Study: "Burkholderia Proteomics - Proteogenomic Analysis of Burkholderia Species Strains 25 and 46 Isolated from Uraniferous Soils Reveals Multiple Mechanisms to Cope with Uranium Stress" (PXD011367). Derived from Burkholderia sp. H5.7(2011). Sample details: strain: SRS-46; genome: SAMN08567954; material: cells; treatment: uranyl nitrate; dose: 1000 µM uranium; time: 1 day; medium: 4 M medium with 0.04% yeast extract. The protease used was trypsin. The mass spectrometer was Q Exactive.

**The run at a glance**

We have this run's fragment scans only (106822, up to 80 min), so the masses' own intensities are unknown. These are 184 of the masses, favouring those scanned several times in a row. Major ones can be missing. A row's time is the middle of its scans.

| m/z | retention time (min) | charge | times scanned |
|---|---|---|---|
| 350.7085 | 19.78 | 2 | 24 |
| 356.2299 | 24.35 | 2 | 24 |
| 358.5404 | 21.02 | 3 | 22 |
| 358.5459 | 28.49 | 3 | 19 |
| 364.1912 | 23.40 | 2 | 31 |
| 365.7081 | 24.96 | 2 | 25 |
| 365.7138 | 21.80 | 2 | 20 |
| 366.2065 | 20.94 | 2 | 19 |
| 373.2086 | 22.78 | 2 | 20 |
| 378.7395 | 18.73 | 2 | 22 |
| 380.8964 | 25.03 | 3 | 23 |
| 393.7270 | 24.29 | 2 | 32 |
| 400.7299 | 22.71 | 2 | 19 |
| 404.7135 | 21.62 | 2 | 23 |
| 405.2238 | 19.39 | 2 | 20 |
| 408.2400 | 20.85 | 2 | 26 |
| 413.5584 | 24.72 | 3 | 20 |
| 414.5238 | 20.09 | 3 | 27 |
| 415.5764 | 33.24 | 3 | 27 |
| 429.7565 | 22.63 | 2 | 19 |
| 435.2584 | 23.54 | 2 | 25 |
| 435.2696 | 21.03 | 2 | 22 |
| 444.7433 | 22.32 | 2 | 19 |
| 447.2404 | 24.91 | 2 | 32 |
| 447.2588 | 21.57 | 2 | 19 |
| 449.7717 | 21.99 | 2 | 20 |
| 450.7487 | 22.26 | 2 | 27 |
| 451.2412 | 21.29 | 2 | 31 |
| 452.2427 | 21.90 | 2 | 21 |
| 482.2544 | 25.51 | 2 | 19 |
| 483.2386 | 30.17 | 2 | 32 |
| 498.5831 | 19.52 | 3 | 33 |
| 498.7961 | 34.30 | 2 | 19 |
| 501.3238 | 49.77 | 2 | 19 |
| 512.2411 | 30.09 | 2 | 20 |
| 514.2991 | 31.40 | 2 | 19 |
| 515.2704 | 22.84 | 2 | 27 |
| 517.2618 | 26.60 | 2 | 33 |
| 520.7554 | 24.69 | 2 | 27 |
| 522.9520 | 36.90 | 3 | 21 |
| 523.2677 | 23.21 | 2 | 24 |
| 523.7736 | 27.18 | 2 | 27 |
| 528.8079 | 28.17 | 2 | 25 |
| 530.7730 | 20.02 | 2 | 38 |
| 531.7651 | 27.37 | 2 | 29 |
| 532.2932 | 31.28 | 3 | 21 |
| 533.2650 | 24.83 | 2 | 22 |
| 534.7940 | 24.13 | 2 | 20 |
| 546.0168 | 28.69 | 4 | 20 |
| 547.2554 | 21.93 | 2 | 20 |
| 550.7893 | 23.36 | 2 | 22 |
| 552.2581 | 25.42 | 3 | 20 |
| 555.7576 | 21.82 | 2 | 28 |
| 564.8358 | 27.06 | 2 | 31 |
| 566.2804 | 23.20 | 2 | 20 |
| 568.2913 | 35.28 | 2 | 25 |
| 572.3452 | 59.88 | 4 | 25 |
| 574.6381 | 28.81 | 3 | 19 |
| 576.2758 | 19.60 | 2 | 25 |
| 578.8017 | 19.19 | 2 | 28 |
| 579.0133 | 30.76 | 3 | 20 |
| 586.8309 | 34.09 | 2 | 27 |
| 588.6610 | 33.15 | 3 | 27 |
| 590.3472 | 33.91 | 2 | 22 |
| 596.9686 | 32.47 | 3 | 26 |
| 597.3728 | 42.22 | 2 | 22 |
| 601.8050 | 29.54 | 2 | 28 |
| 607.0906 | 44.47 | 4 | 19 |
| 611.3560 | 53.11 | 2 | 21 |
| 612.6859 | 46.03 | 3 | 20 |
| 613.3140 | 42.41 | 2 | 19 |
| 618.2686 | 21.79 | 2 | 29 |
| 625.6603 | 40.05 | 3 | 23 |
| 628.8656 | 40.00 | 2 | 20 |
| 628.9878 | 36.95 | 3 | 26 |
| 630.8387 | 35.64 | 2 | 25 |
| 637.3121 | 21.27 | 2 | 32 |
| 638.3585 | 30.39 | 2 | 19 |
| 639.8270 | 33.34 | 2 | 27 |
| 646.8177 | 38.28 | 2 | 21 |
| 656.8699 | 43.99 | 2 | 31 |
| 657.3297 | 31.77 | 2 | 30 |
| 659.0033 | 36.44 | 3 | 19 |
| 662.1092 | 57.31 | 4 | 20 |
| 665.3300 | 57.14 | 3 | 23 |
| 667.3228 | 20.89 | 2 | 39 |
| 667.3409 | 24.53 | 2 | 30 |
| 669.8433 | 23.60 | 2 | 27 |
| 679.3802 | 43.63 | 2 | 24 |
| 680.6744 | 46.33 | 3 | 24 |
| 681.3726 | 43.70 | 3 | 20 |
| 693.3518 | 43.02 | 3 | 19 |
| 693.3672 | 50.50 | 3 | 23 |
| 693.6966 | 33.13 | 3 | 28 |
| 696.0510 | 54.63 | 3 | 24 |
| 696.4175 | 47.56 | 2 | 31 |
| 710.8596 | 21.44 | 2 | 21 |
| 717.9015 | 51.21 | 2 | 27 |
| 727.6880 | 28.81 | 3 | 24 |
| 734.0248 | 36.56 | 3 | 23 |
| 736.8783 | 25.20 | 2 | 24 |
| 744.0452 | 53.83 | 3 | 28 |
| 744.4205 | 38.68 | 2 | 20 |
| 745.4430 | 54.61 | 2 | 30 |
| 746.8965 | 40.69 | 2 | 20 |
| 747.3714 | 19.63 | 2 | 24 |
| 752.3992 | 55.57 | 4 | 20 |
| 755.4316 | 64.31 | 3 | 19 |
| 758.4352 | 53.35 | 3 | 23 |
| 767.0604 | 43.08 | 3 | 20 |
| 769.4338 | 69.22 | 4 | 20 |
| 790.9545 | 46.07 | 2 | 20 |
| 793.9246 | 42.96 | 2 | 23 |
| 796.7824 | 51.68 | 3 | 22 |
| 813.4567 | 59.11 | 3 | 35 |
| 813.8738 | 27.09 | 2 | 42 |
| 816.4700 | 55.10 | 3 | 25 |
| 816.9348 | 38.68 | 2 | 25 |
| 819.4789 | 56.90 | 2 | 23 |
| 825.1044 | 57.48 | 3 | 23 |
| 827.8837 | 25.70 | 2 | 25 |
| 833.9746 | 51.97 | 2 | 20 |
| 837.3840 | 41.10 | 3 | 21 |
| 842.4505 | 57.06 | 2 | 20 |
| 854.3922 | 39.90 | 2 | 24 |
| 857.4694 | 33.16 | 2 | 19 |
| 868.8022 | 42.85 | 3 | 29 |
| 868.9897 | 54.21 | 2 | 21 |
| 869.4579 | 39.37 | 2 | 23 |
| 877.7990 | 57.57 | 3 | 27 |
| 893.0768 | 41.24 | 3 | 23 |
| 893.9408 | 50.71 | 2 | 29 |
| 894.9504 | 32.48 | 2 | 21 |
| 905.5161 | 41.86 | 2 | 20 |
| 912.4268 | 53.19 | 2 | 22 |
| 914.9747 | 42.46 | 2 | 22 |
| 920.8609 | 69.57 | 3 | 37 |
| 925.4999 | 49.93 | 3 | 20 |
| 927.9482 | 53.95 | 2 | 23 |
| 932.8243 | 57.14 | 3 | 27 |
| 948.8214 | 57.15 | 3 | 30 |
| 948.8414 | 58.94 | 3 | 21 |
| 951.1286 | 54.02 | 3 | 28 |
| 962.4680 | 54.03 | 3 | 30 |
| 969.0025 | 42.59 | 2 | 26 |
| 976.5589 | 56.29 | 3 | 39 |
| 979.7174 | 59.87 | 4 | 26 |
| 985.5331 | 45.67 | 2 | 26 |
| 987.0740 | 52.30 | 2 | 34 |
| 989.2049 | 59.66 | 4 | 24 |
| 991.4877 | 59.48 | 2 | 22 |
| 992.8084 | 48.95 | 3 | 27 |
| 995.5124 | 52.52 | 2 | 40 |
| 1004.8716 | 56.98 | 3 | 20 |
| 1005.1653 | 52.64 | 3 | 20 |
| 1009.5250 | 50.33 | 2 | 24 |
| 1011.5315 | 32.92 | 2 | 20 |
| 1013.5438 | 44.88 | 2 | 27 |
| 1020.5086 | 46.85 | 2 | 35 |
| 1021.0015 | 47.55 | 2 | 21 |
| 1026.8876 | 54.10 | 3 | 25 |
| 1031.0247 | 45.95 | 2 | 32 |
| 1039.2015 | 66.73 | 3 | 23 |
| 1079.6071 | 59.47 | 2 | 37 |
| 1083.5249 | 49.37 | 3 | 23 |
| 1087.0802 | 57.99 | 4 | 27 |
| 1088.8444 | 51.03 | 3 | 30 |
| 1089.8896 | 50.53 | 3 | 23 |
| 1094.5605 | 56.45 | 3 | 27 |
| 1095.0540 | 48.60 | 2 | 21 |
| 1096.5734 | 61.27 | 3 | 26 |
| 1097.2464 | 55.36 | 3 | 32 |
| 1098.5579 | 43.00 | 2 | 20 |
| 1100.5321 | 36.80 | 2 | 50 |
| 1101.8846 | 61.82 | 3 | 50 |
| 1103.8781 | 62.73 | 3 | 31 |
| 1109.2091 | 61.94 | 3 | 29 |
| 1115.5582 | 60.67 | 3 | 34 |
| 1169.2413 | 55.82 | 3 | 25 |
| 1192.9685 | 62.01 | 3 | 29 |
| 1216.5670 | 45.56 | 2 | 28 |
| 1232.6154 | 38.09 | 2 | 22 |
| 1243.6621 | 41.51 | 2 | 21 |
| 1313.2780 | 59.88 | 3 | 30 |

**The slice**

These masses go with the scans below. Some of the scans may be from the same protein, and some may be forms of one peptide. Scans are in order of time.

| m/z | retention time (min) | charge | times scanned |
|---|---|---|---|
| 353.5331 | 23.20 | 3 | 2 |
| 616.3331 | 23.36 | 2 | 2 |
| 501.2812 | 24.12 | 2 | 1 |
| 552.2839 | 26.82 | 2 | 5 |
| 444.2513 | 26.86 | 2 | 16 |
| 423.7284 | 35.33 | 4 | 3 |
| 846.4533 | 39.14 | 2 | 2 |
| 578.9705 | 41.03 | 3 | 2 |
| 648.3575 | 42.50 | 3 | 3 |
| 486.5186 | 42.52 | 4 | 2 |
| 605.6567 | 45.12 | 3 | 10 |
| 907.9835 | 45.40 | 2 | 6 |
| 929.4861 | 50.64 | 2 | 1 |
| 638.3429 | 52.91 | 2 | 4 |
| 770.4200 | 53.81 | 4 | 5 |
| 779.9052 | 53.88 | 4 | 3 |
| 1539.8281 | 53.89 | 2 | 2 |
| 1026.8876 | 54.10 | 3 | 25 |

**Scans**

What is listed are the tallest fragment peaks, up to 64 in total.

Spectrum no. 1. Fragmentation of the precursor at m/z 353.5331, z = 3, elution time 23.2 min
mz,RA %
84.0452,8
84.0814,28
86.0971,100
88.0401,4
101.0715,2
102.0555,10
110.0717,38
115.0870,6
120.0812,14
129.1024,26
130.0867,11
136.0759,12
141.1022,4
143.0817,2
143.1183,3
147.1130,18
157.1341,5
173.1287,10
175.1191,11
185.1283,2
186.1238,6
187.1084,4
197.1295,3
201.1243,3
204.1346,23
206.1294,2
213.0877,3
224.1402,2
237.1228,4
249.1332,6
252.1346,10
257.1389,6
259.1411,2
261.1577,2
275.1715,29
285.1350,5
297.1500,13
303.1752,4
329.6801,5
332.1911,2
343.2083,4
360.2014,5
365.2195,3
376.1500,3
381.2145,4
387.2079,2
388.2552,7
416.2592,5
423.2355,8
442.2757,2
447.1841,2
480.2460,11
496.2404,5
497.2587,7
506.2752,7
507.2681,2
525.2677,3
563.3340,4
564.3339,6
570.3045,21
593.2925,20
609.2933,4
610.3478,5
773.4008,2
Putative peptide: IATYLH(cam)GAR - 0.60
Protein: Elongation factor Ts (tsf, A0A0J5WH63, Burkholderia cepacia), if the peptide is right
Labelled peaks: 86.0971 is immonium L/I, 110.0717 is immonium H, 136.0759 is immonium Y, 157.1341 is a2, 175.1191 is y1, 185.1283 is b2, 249.1332 is y4^2+, 303.1752 is y3, 387.2079 is y6^2+, 497.2587 is y4, 610.3478 is y5, 773.4008 is y6

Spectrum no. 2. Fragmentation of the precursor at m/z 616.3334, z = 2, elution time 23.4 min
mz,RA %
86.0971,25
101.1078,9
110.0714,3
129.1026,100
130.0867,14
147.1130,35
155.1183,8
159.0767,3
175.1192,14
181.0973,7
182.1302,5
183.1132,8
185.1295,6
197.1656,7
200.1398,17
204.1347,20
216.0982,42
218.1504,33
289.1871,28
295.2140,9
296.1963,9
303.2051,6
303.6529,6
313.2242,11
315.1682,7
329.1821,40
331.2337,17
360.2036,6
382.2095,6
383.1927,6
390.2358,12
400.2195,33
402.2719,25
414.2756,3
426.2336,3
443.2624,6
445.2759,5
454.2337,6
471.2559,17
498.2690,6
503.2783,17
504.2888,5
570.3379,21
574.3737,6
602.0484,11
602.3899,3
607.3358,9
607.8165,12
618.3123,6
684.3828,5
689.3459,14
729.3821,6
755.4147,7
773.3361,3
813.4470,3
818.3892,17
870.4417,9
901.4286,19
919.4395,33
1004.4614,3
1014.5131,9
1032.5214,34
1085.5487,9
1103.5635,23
Putative peptide: KALTEADGDLAK - 0.99
Protein: Elongation factor Ts (tsf, A0A0J5WH63, Burkholderia cepacia)
Labelled peaks: 86.0971 is immonium L/I, 101.1078 is a1, 129.1026 is y1-H2O, 130.0867 is y1-NH3, 147.1130 is y1, 182.1302 is b2-H2O, 183.1132 is b2-NH3, 185.1295 is internal-AL, 200.1398 is b2, 218.1504 is y2, 295.2140 is b3-H2O, 296.1963 is b3-NH3, 313.2242 is b3, 331.2337 is y3, 414.2756 is b4, 503.2783 is y5, 607.8165 is precursor-NH3^2+, 618.3123 is y6, 689.3459 is y7, 729.3821 is b7, 818.3892 is y8, 901.4286 is b9, 919.4395 is y9, 1014.5131 is b10, 1032.5214 is y10, 1085.5487 is b11, 1103.5635 is y11

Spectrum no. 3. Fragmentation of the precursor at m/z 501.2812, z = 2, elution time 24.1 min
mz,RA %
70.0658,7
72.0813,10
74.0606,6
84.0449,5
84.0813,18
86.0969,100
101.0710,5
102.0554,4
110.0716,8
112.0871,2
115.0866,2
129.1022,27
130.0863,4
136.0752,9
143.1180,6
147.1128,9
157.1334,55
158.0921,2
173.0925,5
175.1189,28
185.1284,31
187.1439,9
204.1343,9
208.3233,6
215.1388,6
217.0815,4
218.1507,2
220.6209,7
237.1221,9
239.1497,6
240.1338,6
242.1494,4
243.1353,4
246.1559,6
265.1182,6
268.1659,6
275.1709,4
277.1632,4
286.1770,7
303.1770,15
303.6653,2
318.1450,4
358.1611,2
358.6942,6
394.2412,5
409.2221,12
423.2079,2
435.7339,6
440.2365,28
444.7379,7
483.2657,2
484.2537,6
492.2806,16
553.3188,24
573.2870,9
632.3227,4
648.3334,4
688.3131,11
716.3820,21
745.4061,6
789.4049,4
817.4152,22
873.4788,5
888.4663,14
Putative peptide: IATYLHGAR - 0.99
Protein: Elongation factor Ts (tsf, A0A0J5WH63, Burkholderia cepacia)
Labelled peaks: 74.0606 is immonium T, 86.0969 is immonium L/I, 110.0716 is immonium H, 112.0871 is immonium R-NH3, 136.0752 is immonium Y, 157.1334 is a2, 158.0921 is y1-NH3, 173.0925 is internal-AT, 175.1189 is y1, 185.1284 is b2, 220.6209 is y4^2+, 237.1221 is internal-TY-CO, 246.1559 is y2, 265.1182 is internal-TY, 268.1659 is b3-H2O, 277.1632 is y5^2+, 286.1770 is b3, 303.1770 is y3, 358.6942 is y6^2+, 409.2221 is y7^2+, 423.2079 is y4-NH3, 435.7339 is y8-H2O^2+, 440.2365 is y4, 444.7379 is y8^2+, 553.3188 is y5, 716.3820 is y6, 888.4663 is y8

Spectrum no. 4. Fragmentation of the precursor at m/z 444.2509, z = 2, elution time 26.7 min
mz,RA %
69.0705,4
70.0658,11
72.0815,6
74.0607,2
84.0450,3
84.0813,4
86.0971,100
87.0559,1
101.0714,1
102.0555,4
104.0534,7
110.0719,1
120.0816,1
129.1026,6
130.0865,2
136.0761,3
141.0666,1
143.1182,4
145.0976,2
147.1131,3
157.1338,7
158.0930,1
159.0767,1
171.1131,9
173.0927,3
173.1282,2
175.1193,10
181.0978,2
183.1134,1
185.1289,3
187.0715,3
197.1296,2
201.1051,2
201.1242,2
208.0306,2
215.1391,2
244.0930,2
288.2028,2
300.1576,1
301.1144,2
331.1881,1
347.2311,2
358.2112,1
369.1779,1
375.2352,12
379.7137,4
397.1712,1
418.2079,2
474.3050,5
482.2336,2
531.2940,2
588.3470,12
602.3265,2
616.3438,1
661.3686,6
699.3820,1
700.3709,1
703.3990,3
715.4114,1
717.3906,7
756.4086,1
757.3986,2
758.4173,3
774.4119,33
Putative peptide: IGENVSIR - 0.99
Protein: Elongation factor Ts (tsf, A0A0J5WH63, Burkholderia cepacia)
Labelled peaks: 72.0815 is immonium V, 84.0450 is immonium E-H2O, 86.0971 is immonium L/I, 87.0559 is immonium N, 102.0555 is immonium E, 143.1182 is a2, 158.0930 is y1-NH3, 159.0767 is internal-GE-CO, 171.1131 is b2, 173.1282 is internal-SI-CO, 175.1193 is y1, 183.1134 is internal-SI-H2O, 187.0715 is internal-GE, 201.1242 is internal-SI, 244.0930 is internal-EN, 288.2028 is y2, 300.1576 is b3, 301.1144 is internal-GEN, 358.2112 is y3-NH3, 375.2352 is y3, 397.1712 is b4-NH3, 474.3050 is y4, 588.3470 is y5, 699.3820 is y6-H2O, 717.3906 is y6, 756.4086 is y7-H2O, 774.4119 is y7

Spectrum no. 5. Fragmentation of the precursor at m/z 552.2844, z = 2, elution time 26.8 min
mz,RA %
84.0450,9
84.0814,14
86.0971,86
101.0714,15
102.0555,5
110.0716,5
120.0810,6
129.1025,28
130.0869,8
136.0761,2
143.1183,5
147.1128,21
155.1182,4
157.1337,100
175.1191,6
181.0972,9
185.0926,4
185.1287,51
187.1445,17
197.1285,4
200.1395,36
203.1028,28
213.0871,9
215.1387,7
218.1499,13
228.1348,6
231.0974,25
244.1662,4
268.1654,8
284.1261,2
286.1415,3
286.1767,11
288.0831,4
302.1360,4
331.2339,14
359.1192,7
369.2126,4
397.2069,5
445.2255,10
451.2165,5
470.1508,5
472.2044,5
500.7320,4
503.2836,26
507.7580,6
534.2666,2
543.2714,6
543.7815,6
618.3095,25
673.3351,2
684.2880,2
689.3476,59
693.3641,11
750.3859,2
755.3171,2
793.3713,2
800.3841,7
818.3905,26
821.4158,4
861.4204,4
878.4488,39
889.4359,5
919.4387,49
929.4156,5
Relative to scan 2, the neutral mass is about 128.10 Da lighter. Shared peaks include that scan's y1, y2, y3, y5, y6, y7, y8 and y9. Shifted by that mass: scan 2's b3 to 185.1287 (b2 here), b4 to 286.1767 (b3 here).
Putative peptide: ALTEADGDLAK - 0.99
Protein: Elongation factor Ts (tsf, A0A0J5WH63, Burkholderia cepacia)
Labelled peaks: 84.0450 is immonium E-H2O, 84.0814 is immonium K-NH3, 86.0971 is immonium L/I, 102.0555 is immonium E, 129.1025 is y1-H2O, 130.0869 is y1-NH3, 147.1128 is y1, 157.1337 is a2, 185.1287 is b2, 187.1445 is internal-LT-CO, 197.1285 is internal-LT-H2O, 200.1395 is y2-H2O, 203.1028 is internal-TE-CO, 213.0871 is internal-TE-H2O, 215.1387 is internal-LT, 218.1499 is y2, 231.0974 is internal-TE, 268.1654 is b3-H2O, 284.1261 is internal-TEA-H2O, 286.1415 is internal-GDL, 286.1767 is b3, 288.0831 is internal-DGD, 302.1360 is internal-TEA, 331.2339 is y3, 359.1192 is internal-ADGD, 397.2069 is b4-H2O, 451.2165 is y9-H2O^2+, 503.2836 is y5, 507.7580 is y10-H2O^2+, 618.3095 is y6, 689.3476 is y7, 755.3171 is b8-H2O, 800.3841 is y8-H2O, 818.3905 is y8, 919.4387 is y9

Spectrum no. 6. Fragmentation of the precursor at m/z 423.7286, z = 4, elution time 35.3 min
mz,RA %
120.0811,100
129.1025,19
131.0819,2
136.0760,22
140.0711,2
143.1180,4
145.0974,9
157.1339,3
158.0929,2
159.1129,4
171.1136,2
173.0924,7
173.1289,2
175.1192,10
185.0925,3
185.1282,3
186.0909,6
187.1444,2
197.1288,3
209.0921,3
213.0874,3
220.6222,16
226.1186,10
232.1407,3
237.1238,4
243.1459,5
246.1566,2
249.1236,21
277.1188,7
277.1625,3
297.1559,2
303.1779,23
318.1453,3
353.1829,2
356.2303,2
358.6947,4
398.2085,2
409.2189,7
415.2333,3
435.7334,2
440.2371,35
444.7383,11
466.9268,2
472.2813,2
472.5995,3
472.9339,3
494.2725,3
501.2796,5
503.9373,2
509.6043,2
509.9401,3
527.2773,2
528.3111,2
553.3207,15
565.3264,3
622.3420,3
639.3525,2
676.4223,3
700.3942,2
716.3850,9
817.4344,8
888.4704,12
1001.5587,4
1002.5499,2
Against scan 3, the neutral mass is about 690.34 Da heavier. The peaks in common include scan 3's y4^2+, y5, y5^2+, y6, y6^2+, y7^2+, y8 and y8^2+.
Putative peptide: FETANKIATYLHGAR - 0.99
Protein: Elongation factor Ts (tsf, A0A0J5WH63, Burkholderia cepacia)
Labelled peaks: 120.0811 is immonium F, 136.0760 is immonium Y, 145.0974 is internal-TA-CO, 157.1339 is internal-IA-CO, 158.0929 is y1-NH3, 173.0924 is internal-TA, 175.1192 is y1, 185.1282 is internal-IA, 220.6222 is y4^2+, 243.1459 is internal-NK, 246.1566 is y2, 249.1236 is a2, 277.1188 is b2, 277.1625 is y5^2+, 303.1779 is y3, 356.2303 is internal-NKI, 358.6947 is y6^2+, 409.2189 is y7^2+, 415.2333 is y11^3+, 435.7334 is y8-H2O^2+, 440.2371 is y4, 444.7383 is y8^2+, 472.5995 is y13^3+, 472.9339 is y13^3+ M+1, 501.2796 is y9^2+, 553.3207 is y5, 565.3264 is y10^2+, 716.3850 is y6, 817.4344 is y7, 888.4704 is y8, 1001.5587 is y9

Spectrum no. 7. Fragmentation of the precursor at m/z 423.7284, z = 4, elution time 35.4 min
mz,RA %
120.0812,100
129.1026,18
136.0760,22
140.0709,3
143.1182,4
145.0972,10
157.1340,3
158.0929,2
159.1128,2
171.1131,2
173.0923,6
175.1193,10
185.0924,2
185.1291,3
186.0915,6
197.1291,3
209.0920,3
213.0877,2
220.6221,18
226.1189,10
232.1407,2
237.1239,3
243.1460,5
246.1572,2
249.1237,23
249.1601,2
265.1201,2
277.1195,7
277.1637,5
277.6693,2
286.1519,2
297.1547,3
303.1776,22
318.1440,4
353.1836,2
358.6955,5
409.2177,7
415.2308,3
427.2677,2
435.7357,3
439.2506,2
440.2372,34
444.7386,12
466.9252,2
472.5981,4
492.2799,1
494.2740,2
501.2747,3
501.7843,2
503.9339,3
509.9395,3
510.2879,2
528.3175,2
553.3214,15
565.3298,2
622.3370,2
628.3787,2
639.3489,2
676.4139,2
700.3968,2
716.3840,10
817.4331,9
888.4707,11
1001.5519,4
Same precursor as scan 6 and at about the same time. The peaks in common include that scan's y7^2+, y8, y8^2+, y9, y9^2+, y10^2+, y11^3+ and y13^3+.
Putative peptide: FETANKIATYLHGAR - 0.99
Protein: Elongation factor Ts (tsf, A0A0J5WH63, Burkholderia cepacia)
Labelled peaks: 120.0812 is immonium F, 136.0760 is immonium Y, 145.0972 is internal-TA-CO, 157.1340 is internal-IA-CO, 158.0929 is y1-NH3, 173.0923 is internal-TA, 175.1193 is y1, 185.1291 is internal-IA, 220.6221 is y4^2+, 237.1239 is internal-TY-CO, 243.1460 is internal-NK, 246.1572 is y2, 249.1237 is a2, 265.1201 is internal-TY, 277.1195 is b2, 277.1637 is y5^2+, 286.1519 is y3-NH3, 303.1776 is y3, 358.6955 is y6^2+, 409.2177 is y7^2+, 415.2308 is y11^3+, 427.2677 is internal-ANKI, 435.7357 is y8-H2O^2+, 440.2372 is y4, 444.7386 is y8^2+, 472.5981 is y13^3+, 492.2799 is y9-H2O^2+, 501.2747 is y9^2+, 553.3214 is y5, 565.3298 is y10^2+, 716.3840 is y6, 817.4331 is y7, 888.4707 is y8, 1001.5519 is y9

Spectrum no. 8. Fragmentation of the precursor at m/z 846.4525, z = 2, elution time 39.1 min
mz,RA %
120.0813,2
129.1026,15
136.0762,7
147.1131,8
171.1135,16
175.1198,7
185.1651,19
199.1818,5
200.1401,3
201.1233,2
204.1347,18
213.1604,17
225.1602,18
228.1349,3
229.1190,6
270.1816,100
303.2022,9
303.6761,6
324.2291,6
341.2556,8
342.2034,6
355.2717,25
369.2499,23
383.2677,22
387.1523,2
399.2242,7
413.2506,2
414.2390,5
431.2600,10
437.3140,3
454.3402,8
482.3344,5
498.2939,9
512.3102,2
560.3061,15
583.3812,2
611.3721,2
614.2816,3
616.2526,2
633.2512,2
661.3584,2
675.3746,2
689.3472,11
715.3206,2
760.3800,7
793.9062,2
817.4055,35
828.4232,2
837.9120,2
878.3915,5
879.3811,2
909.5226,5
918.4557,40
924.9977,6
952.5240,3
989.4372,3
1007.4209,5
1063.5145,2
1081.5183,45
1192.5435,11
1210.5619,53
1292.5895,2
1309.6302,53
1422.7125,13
Putative peptide: IGVIVEYTGAEEQVGK - 0.99
Protein: a variant or close relative of Elongation factor Ts (tsf, A0A0J5WH63, Burkholderia cepacia)
Labelled peaks: 129.1026 is y1-H2O, 136.0762 is immonium Y, 147.1131 is y1, 171.1135 is b2, 185.1651 is internal-VI-CO, 200.1401 is internal-QV-CO, 201.1233 is internal-VE-CO, 204.1347 is y2, 213.1604 is internal-VI, 228.1349 is internal-QV, 229.1190 is internal-VE, 270.1816 is b3, 303.2022 is y3, 342.2034 is internal-IVE, 355.2717 is a4, 369.2499 is internal-GVIV, 383.2677 is b4, 387.1523 is internal-EEQ, 413.2506 is y4-H2O, 414.2390 is y4-NH3, 431.2600 is y4, 454.3402 is a5, 482.3344 is b5, 560.3061 is y5, 583.3812 is a6, 611.3721 is b6, 689.3472 is y6, 760.3800 is y7, 817.4055 is y8, 918.4557 is y9, 1063.5145 is y10-H2O, 1081.5183 is y10, 1192.5435 is y11-H2O, 1210.5619 is y11, 1309.6302 is y12, 1422.7125 is y13

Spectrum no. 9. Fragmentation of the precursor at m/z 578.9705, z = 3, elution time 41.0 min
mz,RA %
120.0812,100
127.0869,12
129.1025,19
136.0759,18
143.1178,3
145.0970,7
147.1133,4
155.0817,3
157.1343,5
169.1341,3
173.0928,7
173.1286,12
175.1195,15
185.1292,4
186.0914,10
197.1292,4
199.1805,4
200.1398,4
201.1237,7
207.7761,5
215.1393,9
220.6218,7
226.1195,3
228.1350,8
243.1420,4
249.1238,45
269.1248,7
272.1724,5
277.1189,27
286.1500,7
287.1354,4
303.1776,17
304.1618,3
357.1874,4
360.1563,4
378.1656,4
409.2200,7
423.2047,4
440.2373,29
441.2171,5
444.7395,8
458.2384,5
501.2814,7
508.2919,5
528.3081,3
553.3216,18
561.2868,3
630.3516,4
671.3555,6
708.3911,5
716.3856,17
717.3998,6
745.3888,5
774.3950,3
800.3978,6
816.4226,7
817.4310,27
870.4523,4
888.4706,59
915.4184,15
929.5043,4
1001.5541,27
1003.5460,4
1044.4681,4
Against scan 6, the neutral mass is about 43.00 Da heavier. The peaks in common include that scan's y5, y6, y7, y7^2+, y8, y8^2+, y9 and y9^2+.
Putative peptide: FETANK(carb)IATYLHGAR - 0.90
Protein: Elongation factor Ts (tsf, A0A0J5WH63, Burkholderia cepacia)
Labelled peaks: 120.0812 is immonium F, 136.0759 is immonium Y, 145.0970 is internal-TA-CO, 155.0817 is internal-TA-H2O, 157.1343 is internal-IA-CO, 173.0928 is internal-TA, 175.1195 is y1, 185.1292 is internal-IA, 220.6218 is y4^2+, 249.1238 is a2, 269.1248 is internal-TAN-H2O, 277.1189 is b2, 286.1500 is y3-NH3, 287.1354 is internal-TAN, 303.1776 is y3, 357.1874 is internal-ANK(carb), 360.1563 is b3-H2O, 378.1656 is b3, 409.2200 is y7^2+, 440.2373 is y4, 444.7395 is y8^2+, 458.2384 is internal-TANK(carb), 501.2814 is y9^2+, 553.3216 is y5, 716.3856 is y6, 817.4310 is y7, 870.4523 is y8-H2O, 888.4706 is y8, 1001.5541 is y9

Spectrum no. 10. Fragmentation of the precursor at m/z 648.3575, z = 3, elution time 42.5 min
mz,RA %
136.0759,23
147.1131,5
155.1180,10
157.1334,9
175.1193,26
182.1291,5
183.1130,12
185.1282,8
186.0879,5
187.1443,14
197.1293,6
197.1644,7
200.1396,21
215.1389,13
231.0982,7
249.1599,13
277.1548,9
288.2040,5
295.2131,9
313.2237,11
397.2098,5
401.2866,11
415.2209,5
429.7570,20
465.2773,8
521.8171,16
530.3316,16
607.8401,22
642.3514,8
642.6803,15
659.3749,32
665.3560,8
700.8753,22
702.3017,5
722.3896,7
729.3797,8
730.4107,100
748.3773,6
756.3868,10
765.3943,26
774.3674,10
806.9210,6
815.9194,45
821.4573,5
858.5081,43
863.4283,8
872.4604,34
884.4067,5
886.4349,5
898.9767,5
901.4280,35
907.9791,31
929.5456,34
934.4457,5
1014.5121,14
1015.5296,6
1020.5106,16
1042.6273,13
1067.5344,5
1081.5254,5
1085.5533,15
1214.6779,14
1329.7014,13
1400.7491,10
Relative to scan 2, the neutral mass is about 711.40 Da heavier. The peaks in common include scan 2's b2, b3, b7, b9, b10 and b11. Shifted by that mass: scan 2's y1 to 858.5081 (y7 here), y2 to 929.5456 (y8 here), y3 to 1042.6273 (y9 here), y5 to 1214.6779 (y11 here), y6 to 1329.7014 (y12 here).
Putative peptide: KALTEADGDLAKAEELLR - 0.99
Protein: Elongation factor Ts (tsf, A0A0J5WH63, Burkholderia cepacia)
Labelled peaks: 157.1334 is internal-AL-CO, 175.1193 is y1, 182.1291 is b2-H2O, 183.1130 is b2-NH3, 185.1282 is internal-AL, 187.1443 is internal-LT-CO, 197.1293 is internal-LT-H2O, 200.1396 is b2, 215.1389 is internal-LT, 231.0982 is internal-TE, 288.2040 is y2, 295.2131 is b3-H2O, 313.2237 is b3, 401.2866 is y3, 415.2209 is internal-ALTE, 429.7570 is y7^2+, 465.2773 is y8^2+, 521.8171 is y9^2+, 530.3316 is y4, 607.8401 is y11^2+, 642.3514 is precursor-H2O^3+, 642.6803 is precursor-NH3^3+, 659.3749 is y5, 665.3560 is y12^2+, 700.8753 is y13^2+, 729.3797 is b7, 730.4107 is y6, 756.3868 is y14-H2O^2+, 765.3943 is y14^2+, 806.9210 is y15-H2O^2+, 815.9194 is y15^2+, 858.5081 is y7, 872.4604 is y16^2+, 884.4067 is b9-NH3, 898.9767 is y17-H2O^2+, 901.4280 is b9, 907.9791 is y17^2+, 929.5456 is y8, 1014.5121 is b10, 1042.6273 is y9, 1067.5344 is b11-H2O, 1085.5533 is b11, 1214.6779 is y11, 1329.7014 is y12, 1400.7491 is y13

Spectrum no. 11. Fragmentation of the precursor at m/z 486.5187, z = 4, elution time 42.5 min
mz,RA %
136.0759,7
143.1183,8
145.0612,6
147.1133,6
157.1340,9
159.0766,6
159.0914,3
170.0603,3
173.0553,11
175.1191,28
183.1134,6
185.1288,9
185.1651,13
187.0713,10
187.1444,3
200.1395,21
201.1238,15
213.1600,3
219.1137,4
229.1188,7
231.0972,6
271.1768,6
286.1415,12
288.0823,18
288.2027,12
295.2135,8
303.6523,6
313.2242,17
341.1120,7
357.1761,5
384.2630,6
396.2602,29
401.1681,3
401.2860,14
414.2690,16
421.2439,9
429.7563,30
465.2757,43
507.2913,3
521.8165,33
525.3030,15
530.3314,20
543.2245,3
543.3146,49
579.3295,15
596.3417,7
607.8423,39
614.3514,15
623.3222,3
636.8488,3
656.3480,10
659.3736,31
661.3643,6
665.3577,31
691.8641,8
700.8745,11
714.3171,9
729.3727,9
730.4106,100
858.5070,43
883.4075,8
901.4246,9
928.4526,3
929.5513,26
The same neutral mass as scan 10, in a different charge state and at about the same time. The peaks in common include that scan's y7, y7^2+, y8, y8^2+, y9^2+, y11^2+, y12^2+ and y13^2+.
Putative peptide: KALTEADGDLAKAEELLR - 0.99
Protein: Elongation factor Ts (tsf, A0A0J5WH63, Burkholderia cepacia)
Labelled peaks: 145.0612 is internal-DG-CO, 157.1340 is internal-AL-CO, 159.0766 is internal-AD-CO, 173.0553 is internal-DG, 175.1191 is y1, 183.1134 is b2-NH3, 185.1288 is internal-AL, 187.0713 is internal-AD, 200.1395 is b2, 201.1238 is internal-DL-CO, 229.1188 is internal-DL, 231.0972 is internal-TE, 271.1768 is y2-NH3, 286.1415 is internal-GDL, 288.0823 is internal-DGD, 288.2027 is y2, 295.2135 is b3-H2O, 313.2242 is b3, 357.1761 is internal-GDLA, 384.2630 is y3-NH3, 396.2602 is b4-H2O, 401.1681 is internal-DGDL, 401.2860 is y3, 414.2690 is b4, 421.2439 is y7-NH3^2+, 429.7563 is y7^2+, 465.2757 is y8^2+, 521.8165 is y9^2+, 525.3030 is b5-H2O, 530.3314 is y4, 543.3146 is b5, 579.3295 is y10^2+, 596.3417 is b6-H2O, 607.8423 is y11^2+, 614.3514 is b6, 656.3480 is y12-H2O^2+, 659.3736 is y5, 665.3577 is y12^2+, 691.8641 is y13-H2O^2+, 700.8745 is y13^2+, 729.3727 is b7, 730.4106 is y6, 858.5070 is y7, 901.4246 is b9, 929.5513 is y8

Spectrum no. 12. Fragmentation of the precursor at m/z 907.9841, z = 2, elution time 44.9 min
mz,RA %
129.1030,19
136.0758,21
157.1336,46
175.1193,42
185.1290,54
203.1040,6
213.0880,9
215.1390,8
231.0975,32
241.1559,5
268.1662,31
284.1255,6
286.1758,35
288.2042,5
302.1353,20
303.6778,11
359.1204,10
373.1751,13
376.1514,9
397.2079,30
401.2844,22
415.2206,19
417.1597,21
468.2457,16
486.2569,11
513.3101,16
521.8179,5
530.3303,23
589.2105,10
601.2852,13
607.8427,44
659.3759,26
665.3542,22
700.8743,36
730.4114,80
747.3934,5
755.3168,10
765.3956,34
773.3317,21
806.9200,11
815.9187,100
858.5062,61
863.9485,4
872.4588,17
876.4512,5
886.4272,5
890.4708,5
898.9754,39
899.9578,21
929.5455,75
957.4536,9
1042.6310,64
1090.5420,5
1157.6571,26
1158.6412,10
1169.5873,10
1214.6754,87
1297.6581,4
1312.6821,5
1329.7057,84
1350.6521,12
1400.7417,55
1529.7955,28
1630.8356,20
Relative to scan 11, this peptide measures about 128.09 Da lighter. Recurring here: that scan's y5, y6, y7, y8, y9^2+, y11^2+, y12^2+ and y13^2+. Shifted by that mass: scan 11's b3 to 185.1290 (b2 here), b4 to 286.1758 (b3 here), b5 to 415.2206 (b4 here), b6 to 486.2569 (b5 here), b7 to 601.2852 (b6 here).
Putative peptide: ALTEADGDLAKAEELLR - 0.99
Protein: Elongation factor Ts (tsf, A0A0J5WH63, Burkholderia cepacia)
Labelled peaks: 157.1336 is a2, 175.1193 is y1, 185.1290 is b2, 203.1040 is internal-TE-CO, 213.0880 is internal-TE-H2O, 215.1390 is internal-LT, 231.0975 is internal-TE, 268.1662 is b3-H2O, 284.1255 is internal-TEA-H2O, 286.1758 is b3, 288.2042 is y2, 302.1353 is internal-TEA, 359.1204 is internal-ADGD, 397.2079 is b4-H2O, 401.2844 is y3, 415.2206 is b4, 417.1597 is internal-TEAD, 468.2457 is b5-H2O, 486.2569 is b5, 513.3101 is y4-NH3, 521.8179 is y9^2+, 530.3303 is y4, 601.2852 is b6, 607.8427 is y11^2+, 659.3759 is y5, 665.3542 is y12^2+, 700.8743 is y13^2+, 730.4114 is y6, 755.3168 is b8-H2O, 765.3956 is y14^2+, 773.3317 is b8, 806.9200 is y15-H2O^2+, 815.9187 is y15^2+, 858.5062 is y7, 863.9485 is y16-NH3^2+, 872.4588 is y16^2+, 898.9754 is precursor-H2O^2+, 929.5455 is y8, 957.4536 is b10, 1042.6310 is y9, 1157.6571 is y10, 1214.6754 is y11, 1312.6821 is y12-NH3, 1329.7057 is y12, 1400.7417 is y13, 1529.7955 is y14, 1630.8356 is y15

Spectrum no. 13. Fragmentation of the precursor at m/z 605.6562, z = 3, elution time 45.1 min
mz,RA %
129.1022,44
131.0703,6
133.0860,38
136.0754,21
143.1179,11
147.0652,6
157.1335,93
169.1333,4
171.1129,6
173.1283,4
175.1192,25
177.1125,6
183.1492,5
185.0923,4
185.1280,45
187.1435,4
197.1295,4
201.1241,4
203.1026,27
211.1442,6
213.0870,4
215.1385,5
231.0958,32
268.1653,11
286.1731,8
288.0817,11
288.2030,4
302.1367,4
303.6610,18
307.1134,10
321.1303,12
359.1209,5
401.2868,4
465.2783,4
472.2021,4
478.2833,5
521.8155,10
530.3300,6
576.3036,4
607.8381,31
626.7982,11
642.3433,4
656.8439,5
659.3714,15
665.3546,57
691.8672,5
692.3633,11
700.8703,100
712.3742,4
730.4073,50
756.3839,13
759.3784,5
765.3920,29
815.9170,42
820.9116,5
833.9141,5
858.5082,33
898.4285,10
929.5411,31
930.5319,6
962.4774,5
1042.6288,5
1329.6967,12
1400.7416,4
The same neutral mass as scan 12, in a different charge state and at about the same time. The peaks in common include that scan's y9^2+, y11^2+, y12, y12^2+, y13, y13^2+, y14^2+ and y15^2+.
Putative peptide: ALTEADGDLAKAEELLR - 0.99
Protein: Elongation factor Ts (tsf, A0A0J5WH63, Burkholderia cepacia)
Labelled peaks: 157.1335 is a2, 175.1192 is y1, 185.1280 is b2, 187.1435 is internal-LT-CO, 197.1295 is internal-LT-H2O, 203.1026 is internal-TE-CO, 213.0870 is internal-TE-H2O, 215.1385 is internal-LT, 231.0958 is internal-TE, 268.1653 is b3-H2O, 286.1731 is b3, 288.0817 is internal-DGD, 288.2030 is y2, 302.1367 is internal-TEA, 359.1209 is internal-ADGD, 401.2868 is y3, 465.2783 is y8^2+, 521.8155 is y9^2+, 530.3300 is y4, 607.8381 is y11^2+, 642.3433 is y5-NH3, 656.8439 is y12-NH3^2+, 659.3714 is y5, 665.3546 is y12^2+, 691.8672 is y13-H2O^2+, 692.3633 is y13-NH3^2+, 700.8703 is y13^2+, 730.4073 is y6, 756.3839 is y14-H2O^2+, 765.3920 is y14^2+, 815.9170 is y15^2+, 820.9116 is b16^2+, 858.5082 is y7, 929.5411 is y8, 1042.6288 is y9, 1329.6967 is y12, 1400.7416 is y13

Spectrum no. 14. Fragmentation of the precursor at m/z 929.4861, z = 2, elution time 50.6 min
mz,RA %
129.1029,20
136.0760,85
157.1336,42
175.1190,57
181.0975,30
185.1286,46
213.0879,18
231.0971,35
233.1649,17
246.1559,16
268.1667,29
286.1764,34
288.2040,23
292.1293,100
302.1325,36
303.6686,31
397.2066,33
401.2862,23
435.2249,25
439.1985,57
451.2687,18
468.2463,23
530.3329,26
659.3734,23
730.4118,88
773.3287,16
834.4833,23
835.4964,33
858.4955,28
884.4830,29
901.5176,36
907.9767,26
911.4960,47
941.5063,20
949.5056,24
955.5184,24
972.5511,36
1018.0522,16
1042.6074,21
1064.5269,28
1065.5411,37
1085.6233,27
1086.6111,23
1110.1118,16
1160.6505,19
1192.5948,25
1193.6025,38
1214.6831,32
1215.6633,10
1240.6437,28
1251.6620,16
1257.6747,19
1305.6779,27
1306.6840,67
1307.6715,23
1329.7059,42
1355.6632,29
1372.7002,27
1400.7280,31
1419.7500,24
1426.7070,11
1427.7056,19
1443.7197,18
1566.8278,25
Against scan 12, this peptide measures about 43.00 Da heavier. The peaks in common include scan 12's b3, b8, y1, y2, y3, y4, y5 and y6. Shifted by that mass: scan 12's y7 to 901.5176, y8 to 972.5511, y9 to 1085.6233, y11 to 1257.6747, y12 to 1372.7002.
Putative peptide: ALTEADGDLAK(carb)AEELLR - 0.90
Protein: Elongation factor Ts (tsf, A0A0J5WH63, Burkholderia cepacia)
Labelled peaks: 157.1336 is a2, 175.1190 is y1, 185.1286 is b2, 268.1667 is b3-H2O, 286.1764 is b3, 288.2040 is y2, 302.1325 is internal-TEA, 397.2066 is b4-H2O, 401.2862 is y3, 468.2463 is b5-H2O, 530.3329 is y4, 659.3734 is y5, 730.4118 is y6, 773.3287 is b8, 884.4830 is y7-NH3, 901.5176 is y7, 955.5184 is y8-NH3, 972.5511 is y8, 1085.6233 is y9, 1240.6437 is y11-NH3, 1257.6747 is y11, 1355.6632 is y12-NH3, 1372.7002 is y12, 1426.7070 is y13-NH3, 1443.7197 is y13

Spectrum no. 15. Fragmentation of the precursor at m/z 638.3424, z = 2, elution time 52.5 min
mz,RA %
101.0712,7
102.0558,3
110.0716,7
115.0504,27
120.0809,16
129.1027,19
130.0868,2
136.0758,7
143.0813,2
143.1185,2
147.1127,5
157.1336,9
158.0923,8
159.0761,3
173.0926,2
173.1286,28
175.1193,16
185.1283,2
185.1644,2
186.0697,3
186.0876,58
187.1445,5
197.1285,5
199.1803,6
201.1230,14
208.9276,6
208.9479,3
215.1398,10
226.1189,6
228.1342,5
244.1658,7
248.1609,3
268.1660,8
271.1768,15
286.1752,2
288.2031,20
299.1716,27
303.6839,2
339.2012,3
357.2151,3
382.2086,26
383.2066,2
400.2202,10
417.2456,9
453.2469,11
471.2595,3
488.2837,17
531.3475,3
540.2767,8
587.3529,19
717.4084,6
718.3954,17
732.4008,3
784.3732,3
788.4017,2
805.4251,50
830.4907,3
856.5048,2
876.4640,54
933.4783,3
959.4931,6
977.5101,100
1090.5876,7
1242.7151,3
Putative peptide: (carb)-AAITASMVAELR - 0.85
Protein: Elongation factor Ts (tsf, A0A0J5WH63, Burkholderia cepacia)
Labelled peaks: 102.0558 is immonium E, 115.0504 is b1, 157.1336 is internal-AI-CO, 158.0923 is a2, 159.0761 is internal-AS, 173.0926 is internal-TA, 175.1193 is y1, 185.1283 is internal-AI, 186.0876 is b2, 187.1445 is internal-IT-CO, 197.1285 is internal-IT-H2O, 215.1398 is internal-IT, 268.1660 is internal-AIT-H2O, 271.1768 is a3, 286.1752 is internal-AIT, 288.2031 is y2, 299.1716 is b3, 357.2151 is internal-AITA, 382.2086 is b4-H2O, 400.2202 is b4, 417.2456 is y3, 453.2469 is b5-H2O, 471.2595 is b5, 488.2837 is y4, 540.2767 is b6-H2O, 587.3529 is y5, 718.3954 is y6, 788.4017 is b8, 805.4251 is y7, 876.4640 is y8, 959.4931 is y9-H2O, 977.5101 is y9, 1090.5876 is y10

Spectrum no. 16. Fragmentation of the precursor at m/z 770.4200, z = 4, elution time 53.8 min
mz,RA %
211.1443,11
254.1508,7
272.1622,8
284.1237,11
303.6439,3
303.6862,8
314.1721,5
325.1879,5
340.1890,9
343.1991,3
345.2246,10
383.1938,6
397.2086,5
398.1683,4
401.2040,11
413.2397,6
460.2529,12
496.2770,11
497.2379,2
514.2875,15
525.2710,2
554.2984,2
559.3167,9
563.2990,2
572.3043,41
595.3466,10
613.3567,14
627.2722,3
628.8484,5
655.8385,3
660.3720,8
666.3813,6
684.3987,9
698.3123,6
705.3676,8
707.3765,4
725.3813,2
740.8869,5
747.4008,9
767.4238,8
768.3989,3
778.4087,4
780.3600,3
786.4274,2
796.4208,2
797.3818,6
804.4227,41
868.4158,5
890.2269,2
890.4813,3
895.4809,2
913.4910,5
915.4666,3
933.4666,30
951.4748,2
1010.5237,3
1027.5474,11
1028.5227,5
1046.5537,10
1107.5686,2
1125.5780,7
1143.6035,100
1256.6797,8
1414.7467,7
Putative peptide: TVAELVATQNPADVAALSALPLEGSTVDAVR - 0.99
Protein: Elongation factor Ts (tsf, A0A0J5WH63, Burkholderia cepacia)
Labelled peaks: 211.1443 is internal-LP, 254.1508 is b3-H2O, 272.1622 is b3, 284.1237 is internal-PAD, 314.1721 is internal-AEL, 340.1890 is internal-PLE, 343.1991 is internal-AALS, 345.2246 is y3, 383.1938 is b4-H2O, 397.2086 is internal-PLEG, 398.1683 is internal-NPAD, 401.2040 is b4, 413.2397 is internal-VAEL, 460.2529 is y4, 496.2770 is b5-H2O, 514.2875 is b5, 525.2710 is internal-PADVAA, 559.3167 is y5, 563.2990 is y11-H2O^2+, 572.3043 is y11^2+, 595.3466 is b6-H2O, 613.3567 is b6, 628.8484 is y12^2+, 660.3720 is y6, 666.3813 is b7-H2O, 684.3987 is b7, 747.4008 is y7, 767.4238 is b8-H2O, 804.4227 is y8, 895.4809 is b9-H2O, 913.4910 is b9, 915.4666 is y9-H2O, 933.4666 is y9, 1010.5237 is b10-NH3, 1027.5474 is b10, 1046.5537 is y10, 1107.5686 is b11-NH3, 1143.6035 is y11, 1256.6797 is y12, 1414.7467 is y14

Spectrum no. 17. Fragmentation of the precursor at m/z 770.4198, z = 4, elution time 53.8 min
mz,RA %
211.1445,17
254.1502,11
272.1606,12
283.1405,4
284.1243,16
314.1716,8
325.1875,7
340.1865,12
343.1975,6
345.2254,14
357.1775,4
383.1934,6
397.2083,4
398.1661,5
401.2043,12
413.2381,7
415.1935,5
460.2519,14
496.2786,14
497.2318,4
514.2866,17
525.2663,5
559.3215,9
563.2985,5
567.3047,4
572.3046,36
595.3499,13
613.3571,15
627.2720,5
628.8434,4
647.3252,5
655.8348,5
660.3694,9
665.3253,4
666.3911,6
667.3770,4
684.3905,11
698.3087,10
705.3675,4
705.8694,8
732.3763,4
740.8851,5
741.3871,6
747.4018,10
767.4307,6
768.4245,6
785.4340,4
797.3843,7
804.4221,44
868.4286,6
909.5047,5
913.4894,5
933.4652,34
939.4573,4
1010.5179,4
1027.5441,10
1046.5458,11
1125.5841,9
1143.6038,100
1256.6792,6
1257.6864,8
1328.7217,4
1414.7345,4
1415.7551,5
Same precursor as scan 16 and at about the same time. Shared peaks include that scan's y7, y8, y9, y10, y11, y11^2+, y12 and y12^2+.
Putative peptide: TVAELVATQNPADVAALSALPLEGSTVDAVR - 0.99
Protein: Elongation factor Ts (tsf, A0A0J5WH63, Burkholderia cepacia)
Labelled peaks: 211.1445 is internal-LP, 254.1502 is b3-H2O, 272.1606 is b3, 283.1405 is internal-NPA, 284.1243 is internal-PAD, 314.1716 is internal-AEL, 340.1865 is internal-PLE, 343.1975 is internal-AALS, 345.2254 is y3, 357.1775 is internal-ADVA, 383.1934 is b4-H2O, 397.2083 is internal-PLEG, 398.1661 is internal-NPAD, 401.2043 is b4, 413.2381 is internal-VAEL, 415.1935 is internal-ATQN, 460.2519 is y4, 496.2786 is b5-H2O, 514.2866 is b5, 525.2663 is internal-PADVAA, 559.3215 is y5, 563.2985 is y11-H2O^2+, 572.3046 is y11^2+, 595.3499 is b6-H2O, 613.3571 is b6, 628.8434 is y12^2+, 660.3694 is y6, 666.3911 is b7-H2O, 684.3905 is b7, 747.4018 is y7, 767.4307 is b8-H2O, 785.4340 is b8, 804.4221 is y8, 913.4894 is b9, 933.4652 is y9, 1010.5179 is b10-NH3, 1027.5441 is b10, 1046.5458 is y10, 1125.5841 is y11-H2O, 1143.6038 is y11, 1256.6792 is y12, 1257.6864 is y12 M+1

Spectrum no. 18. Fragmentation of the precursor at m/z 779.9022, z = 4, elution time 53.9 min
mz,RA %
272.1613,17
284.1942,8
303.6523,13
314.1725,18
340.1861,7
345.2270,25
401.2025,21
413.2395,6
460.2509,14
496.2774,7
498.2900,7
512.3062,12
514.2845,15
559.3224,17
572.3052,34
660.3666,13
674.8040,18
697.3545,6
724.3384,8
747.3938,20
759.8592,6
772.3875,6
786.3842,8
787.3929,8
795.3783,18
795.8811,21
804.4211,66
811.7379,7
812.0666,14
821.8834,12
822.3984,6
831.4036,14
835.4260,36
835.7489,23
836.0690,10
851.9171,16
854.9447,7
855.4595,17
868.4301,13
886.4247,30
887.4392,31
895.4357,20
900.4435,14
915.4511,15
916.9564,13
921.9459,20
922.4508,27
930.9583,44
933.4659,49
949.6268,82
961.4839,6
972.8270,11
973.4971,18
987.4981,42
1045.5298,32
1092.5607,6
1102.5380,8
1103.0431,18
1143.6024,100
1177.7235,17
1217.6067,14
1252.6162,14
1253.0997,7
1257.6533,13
Relative to scan 16, this peptide measures about 37.93 Da heavier. Recurring here: scan 16's y4, y5, y6, y7, y8, y9, y11 and y11^2+.
Putative peptide: TVAELVATQNPADVAALSALPLEGSTVDAVR with a calcium ion in place of two protons (+37.947 Da); the site is not settled - 0.90
Protein: Elongation factor Ts (tsf, A0A0J5WH63, Burkholderia cepacia)
Labelled peaks: 272.1613 is b3, 314.1725 is internal-AEL, 340.1861 is internal-PLE, 345.2270 is y3, 401.2025 is b4, 413.2395 is internal-VAEL, 460.2509 is y4, 496.2774 is b5-H2O, 514.2845 is b5, 559.3224 is y5, 572.3052 is y11^2+, 660.3666 is y6, 747.3938 is y7, 787.3929 is y8-NH3, 804.4211 is y8, 915.4511 is y9-H2O, 933.4659 is y9, 961.4839 is y19^2+, 1045.5298 is y21^2+, 1102.5380 is y22^2+, 1103.0431 is y22^2+ M+1, 1143.6024 is y11, 1252.6162 is y25^2+

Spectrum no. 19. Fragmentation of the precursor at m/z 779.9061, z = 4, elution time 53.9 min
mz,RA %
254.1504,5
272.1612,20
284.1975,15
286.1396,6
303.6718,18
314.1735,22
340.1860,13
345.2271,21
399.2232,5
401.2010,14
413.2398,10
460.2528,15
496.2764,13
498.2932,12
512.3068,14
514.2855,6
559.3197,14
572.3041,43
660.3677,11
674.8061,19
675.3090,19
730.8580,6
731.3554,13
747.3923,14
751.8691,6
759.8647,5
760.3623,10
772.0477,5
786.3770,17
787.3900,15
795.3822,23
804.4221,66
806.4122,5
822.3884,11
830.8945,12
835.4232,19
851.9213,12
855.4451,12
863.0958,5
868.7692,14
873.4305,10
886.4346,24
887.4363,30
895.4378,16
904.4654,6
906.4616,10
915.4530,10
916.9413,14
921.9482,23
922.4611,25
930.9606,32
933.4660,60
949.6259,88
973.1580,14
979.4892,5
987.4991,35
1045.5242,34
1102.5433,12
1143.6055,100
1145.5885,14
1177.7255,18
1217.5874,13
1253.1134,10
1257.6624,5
Putative peptide: TVAELVATQNPADVAALSALPLEGSTVDAVR + a potassium ion in place of a proton (+37.956 Da) (site open) - 0.40
Protein: Elongation factor Ts (tsf, A0A0J5WH63, Burkholderia cepacia), if the peptide is right
Labelled peaks: 254.1504 is b3-H2O, 272.1612 is b3, 284.1975 is internal-LVA, 286.1396 is internal-VDA, 314.1735 is internal-AEL, 340.1860 is internal-PLE, 345.2271 is y3, 401.2010 is b4, 413.2398 is internal-VAEL, 460.2528 is y4, 496.2764 is b5-H2O, 514.2855 is b5, 559.3197 is y5, 572.3041 is y11^2+, 660.3677 is y6, 747.3923 is y7, 787.3900 is y8-NH3, 804.4221 is y8, 915.4530 is y9-H2O, 933.4660 is y9, 1045.5242 is y21^2+, 1102.5433 is y22^2+, 1143.6055 is y11

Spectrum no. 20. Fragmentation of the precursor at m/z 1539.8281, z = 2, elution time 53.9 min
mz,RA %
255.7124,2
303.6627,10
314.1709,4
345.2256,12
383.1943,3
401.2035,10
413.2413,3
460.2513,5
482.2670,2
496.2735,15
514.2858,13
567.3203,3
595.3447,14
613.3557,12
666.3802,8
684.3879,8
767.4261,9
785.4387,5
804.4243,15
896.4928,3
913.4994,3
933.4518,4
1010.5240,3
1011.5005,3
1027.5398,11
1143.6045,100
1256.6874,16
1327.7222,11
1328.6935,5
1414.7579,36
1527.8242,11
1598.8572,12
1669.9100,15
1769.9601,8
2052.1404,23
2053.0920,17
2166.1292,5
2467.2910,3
Same neutral mass as scan 17, in a different charge state and at about the same time. The peaks in common include scan 17's b9, b10, y3, y4, y8, y9, y11 and y12.
Putative peptide: TVAELVATQNPADVAALSALPLEGSTVDAVR - 0.70; or TVAELVATQNPADVAALSALPLDGTTVDAVR - 0.30
Protein: Elongation factor Ts (tsf, A0A0J5WH63, Burkholderia cepacia), if the peptide is right
Labelled peaks, taking the likeliest candidate: 314.1709 is internal-AEL, 345.2256 is y3, 383.1943 is b4-H2O, 401.2035 is b4, 413.2413 is internal-VAEL, 460.2513 is y4, 496.2735 is b5-H2O, 514.2858 is b5, 595.3447 is b6-H2O, 613.3557 is b6, 666.3802 is b7-H2O, 684.3879 is b7, 767.4261 is b8-H2O, 785.4387 is b8, 804.4243 is y8, 913.4994 is b9, 933.4518 is y9, 1010.5240 is b10-NH3, 1027.5398 is b10, 1143.6045 is y11, 1256.6874 is y12, 1327.7222 is y13, 1414.7579 is y14, 1527.8242 is y15, 1598.8572 is y16, 1669.9100 is y17, 2166.1292 is y22

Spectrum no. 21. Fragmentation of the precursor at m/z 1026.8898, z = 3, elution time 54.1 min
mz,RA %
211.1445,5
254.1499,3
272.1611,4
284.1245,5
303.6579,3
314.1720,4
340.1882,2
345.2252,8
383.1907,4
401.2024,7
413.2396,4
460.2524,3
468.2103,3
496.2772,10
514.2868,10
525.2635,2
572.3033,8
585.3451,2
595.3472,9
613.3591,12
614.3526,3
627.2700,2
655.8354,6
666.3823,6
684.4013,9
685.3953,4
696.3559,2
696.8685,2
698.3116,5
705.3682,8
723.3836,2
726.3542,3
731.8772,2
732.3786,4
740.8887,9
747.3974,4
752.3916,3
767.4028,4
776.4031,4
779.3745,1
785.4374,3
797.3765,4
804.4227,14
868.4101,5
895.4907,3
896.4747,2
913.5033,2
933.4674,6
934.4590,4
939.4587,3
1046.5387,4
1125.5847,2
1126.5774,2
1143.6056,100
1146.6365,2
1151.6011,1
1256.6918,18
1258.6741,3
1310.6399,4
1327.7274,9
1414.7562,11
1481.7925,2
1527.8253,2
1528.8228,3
The same neutral mass as scan 17, at another charge and at about the same time. Recurring here: scan 17's y4, y7, y8, y9, y10, y11, y11^2+ and y12.
Putative peptide: TVAELVATQNPADVAALSALPLEGSTVDAVR - 0.99
Protein: Elongation factor Ts (tsf, A0A0J5WH63, Burkholderia cepacia)
Labelled peaks: 211.1445 is internal-LP, 254.1499 is b3-H2O, 272.1611 is b3, 284.1245 is internal-PAD, 314.1720 is internal-AEL, 340.1882 is internal-PLE, 345.2252 is y3, 383.1907 is b4-H2O, 401.2024 is b4, 413.2396 is internal-VAEL, 460.2524 is y4, 496.2772 is b5-H2O, 514.2868 is b5, 572.3033 is y11^2+, 595.3472 is b6-H2O, 613.3591 is b6, 666.3823 is b7-H2O, 684.4013 is b7, 747.3974 is y7, 785.4374 is b8, 804.4227 is y8, 895.4907 is b9-H2O, 896.4747 is b9-NH3, 913.5033 is b9, 933.4674 is y9, 1046.5387 is y10, 1125.5847 is y11-H2O, 1126.5774 is y11-NH3, 1143.6056 is y11, 1256.6918 is y12, 1310.6399 is b13, 1327.7274 is y13, 1414.7562 is y14, 1527.8253 is y15, 1528.8228 is y15 M+1

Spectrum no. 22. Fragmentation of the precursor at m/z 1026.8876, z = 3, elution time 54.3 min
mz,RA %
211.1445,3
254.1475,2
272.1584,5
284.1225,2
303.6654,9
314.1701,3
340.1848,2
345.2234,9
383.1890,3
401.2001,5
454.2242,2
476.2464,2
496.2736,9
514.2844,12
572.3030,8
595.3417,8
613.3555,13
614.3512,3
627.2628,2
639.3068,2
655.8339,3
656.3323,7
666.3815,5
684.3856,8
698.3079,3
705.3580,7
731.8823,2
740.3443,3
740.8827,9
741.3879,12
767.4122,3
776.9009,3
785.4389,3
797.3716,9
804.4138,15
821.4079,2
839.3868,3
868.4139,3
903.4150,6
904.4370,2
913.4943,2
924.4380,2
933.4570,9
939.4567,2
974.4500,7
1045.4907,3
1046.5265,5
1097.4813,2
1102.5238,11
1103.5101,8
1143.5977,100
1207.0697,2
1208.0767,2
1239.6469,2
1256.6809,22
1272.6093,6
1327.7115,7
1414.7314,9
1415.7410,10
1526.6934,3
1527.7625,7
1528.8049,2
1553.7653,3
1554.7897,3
Same precursor as scan 21 and at about the same time. The peaks in common include that scan's y8, y9, y10, y11, y11^2+, y12, y13 and y14.
Putative peptide: TVAELVATQNPADVAALSALPLEGSTVDAVR - 0.80; or TVAELVATQNPADVAALSALPLDGTTVDAVR - 0.10
Protein: Elongation factor Ts (tsf, A0A0J5WH63, Burkholderia cepacia), if the peptide is right
Labelled peaks, taking the likeliest candidate: 211.1445 is internal-LP, 254.1475 is b3-H2O, 272.1584 is b3, 284.1225 is internal-PAD, 314.1701 is internal-AEL, 340.1848 is internal-PLE, 345.2234 is y3, 383.1890 is b4-H2O, 401.2001 is b4, 454.2242 is internal-PADVA, 496.2736 is b5-H2O, 514.2844 is b5, 572.3030 is y11^2+, 595.3417 is b6-H2O, 613.3555 is b6, 666.3815 is b7-H2O, 684.3856 is b7, 785.4389 is b8, 804.4138 is y8, 913.4943 is b9, 933.4570 is y9, 1046.5265 is y10, 1143.5977 is y11, 1239.6469 is y12-NH3, 1256.6809 is y12, 1327.7115 is y13, 1414.7314 is y14, 1415.7410 is y14 M+1

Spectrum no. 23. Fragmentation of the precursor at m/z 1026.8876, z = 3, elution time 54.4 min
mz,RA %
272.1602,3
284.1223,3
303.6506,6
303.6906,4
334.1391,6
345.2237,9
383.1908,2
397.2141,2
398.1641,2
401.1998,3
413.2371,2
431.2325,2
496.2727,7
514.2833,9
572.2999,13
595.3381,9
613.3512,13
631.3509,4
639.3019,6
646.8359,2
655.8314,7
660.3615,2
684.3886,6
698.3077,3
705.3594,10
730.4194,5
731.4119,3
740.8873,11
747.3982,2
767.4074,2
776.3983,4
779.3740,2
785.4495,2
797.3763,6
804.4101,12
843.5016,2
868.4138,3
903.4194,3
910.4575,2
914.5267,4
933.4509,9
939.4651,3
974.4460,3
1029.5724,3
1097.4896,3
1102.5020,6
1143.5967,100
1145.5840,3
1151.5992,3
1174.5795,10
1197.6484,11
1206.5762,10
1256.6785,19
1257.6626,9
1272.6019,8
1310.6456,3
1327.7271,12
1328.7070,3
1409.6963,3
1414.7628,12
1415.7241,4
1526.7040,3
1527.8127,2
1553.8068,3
Same precursor as scan 21 and at about the same time. The peaks in common include that scan's y8, y9, y11, y11^2+, y12, y13, y14 and y15.
Putative peptide: TVAELVATQNPADVAALSALPLEGSTVDAVR - 0.99
Protein: Elongation factor Ts (tsf, A0A0J5WH63, Burkholderia cepacia)
Labelled peaks: 272.1602 is b3, 284.1223 is internal-PAD, 345.2237 is y3, 383.1908 is b4-H2O, 398.1641 is internal-NPAD, 401.1998 is b4, 413.2371 is internal-VAEL, 496.2727 is b5-H2O, 514.2833 is b5, 572.2999 is y11^2+, 595.3381 is b6-H2O, 613.3512 is b6, 660.3615 is y6, 684.3886 is b7, 747.3982 is y7, 785.4495 is b8, 804.4101 is y8, 933.4509 is y9, 1143.5967 is y11, 1256.6785 is y12, 1310.6456 is b13, 1327.7271 is y13, 1409.6963 is b14, 1414.7628 is y14, 1527.8127 is y15

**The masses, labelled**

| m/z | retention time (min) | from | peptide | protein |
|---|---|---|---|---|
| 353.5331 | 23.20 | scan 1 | IATYLH(cam)GAR (uncertain) | tsf, if the peptide is right |
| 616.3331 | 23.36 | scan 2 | KALTEADGDLAK | tsf |
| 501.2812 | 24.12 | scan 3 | IATYLHGAR | tsf |
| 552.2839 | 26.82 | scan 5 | ALTEADGDLAK | tsf |
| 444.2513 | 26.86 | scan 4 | IGENVSIR | tsf |
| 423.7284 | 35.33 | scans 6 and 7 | FETANKIATYLHGAR | tsf |
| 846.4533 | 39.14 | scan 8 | IGVIVEYTGAEEQVGK | a variant or close relative of tsf |
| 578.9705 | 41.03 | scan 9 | FETANK(carb)IATYLHGAR | tsf |
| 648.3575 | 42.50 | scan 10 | KALTEADGDLAKAEELLR | tsf |
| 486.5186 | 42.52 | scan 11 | KALTEADGDLAKAEELLR | tsf |
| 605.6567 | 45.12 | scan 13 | ALTEADGDLAKAEELLR | tsf |
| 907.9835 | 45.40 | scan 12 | ALTEADGDLAKAEELLR | tsf |
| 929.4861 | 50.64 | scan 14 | ALTEADGDLAK(carb)AEELLR | tsf |
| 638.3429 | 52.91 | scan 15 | (carb)-AAITASMVAELR | tsf |
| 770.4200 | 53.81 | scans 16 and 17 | TVAELVATQNPADVAALSALPLEGSTVDAVR | tsf |
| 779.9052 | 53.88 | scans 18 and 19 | TVAELVATQNPADVAALSALPLEGSTVDAVR + a calcium ion in place of two protons (+37.947 Da) (site open) | tsf |
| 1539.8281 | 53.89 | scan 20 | TVAELVATQNPADVAALSALPLEGSTVDAVR (uncertain) | tsf, if the peptide is right |
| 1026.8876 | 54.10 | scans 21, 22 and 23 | TVAELVATQNPADVAALSALPLEGSTVDAVR | tsf |

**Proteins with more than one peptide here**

- Scans 2, 3, 4, 5, 6, 7, 8, 9, 10, 11, 12, 13, 14, 15, 16, 17, 18, 21 and 23: 10 peptides of Elongation factor Ts (tsf, A0A0J5WH63, Burkholderia cepacia) or of its close relatives. Scans 1, 19, 20 and 22 may belong here too.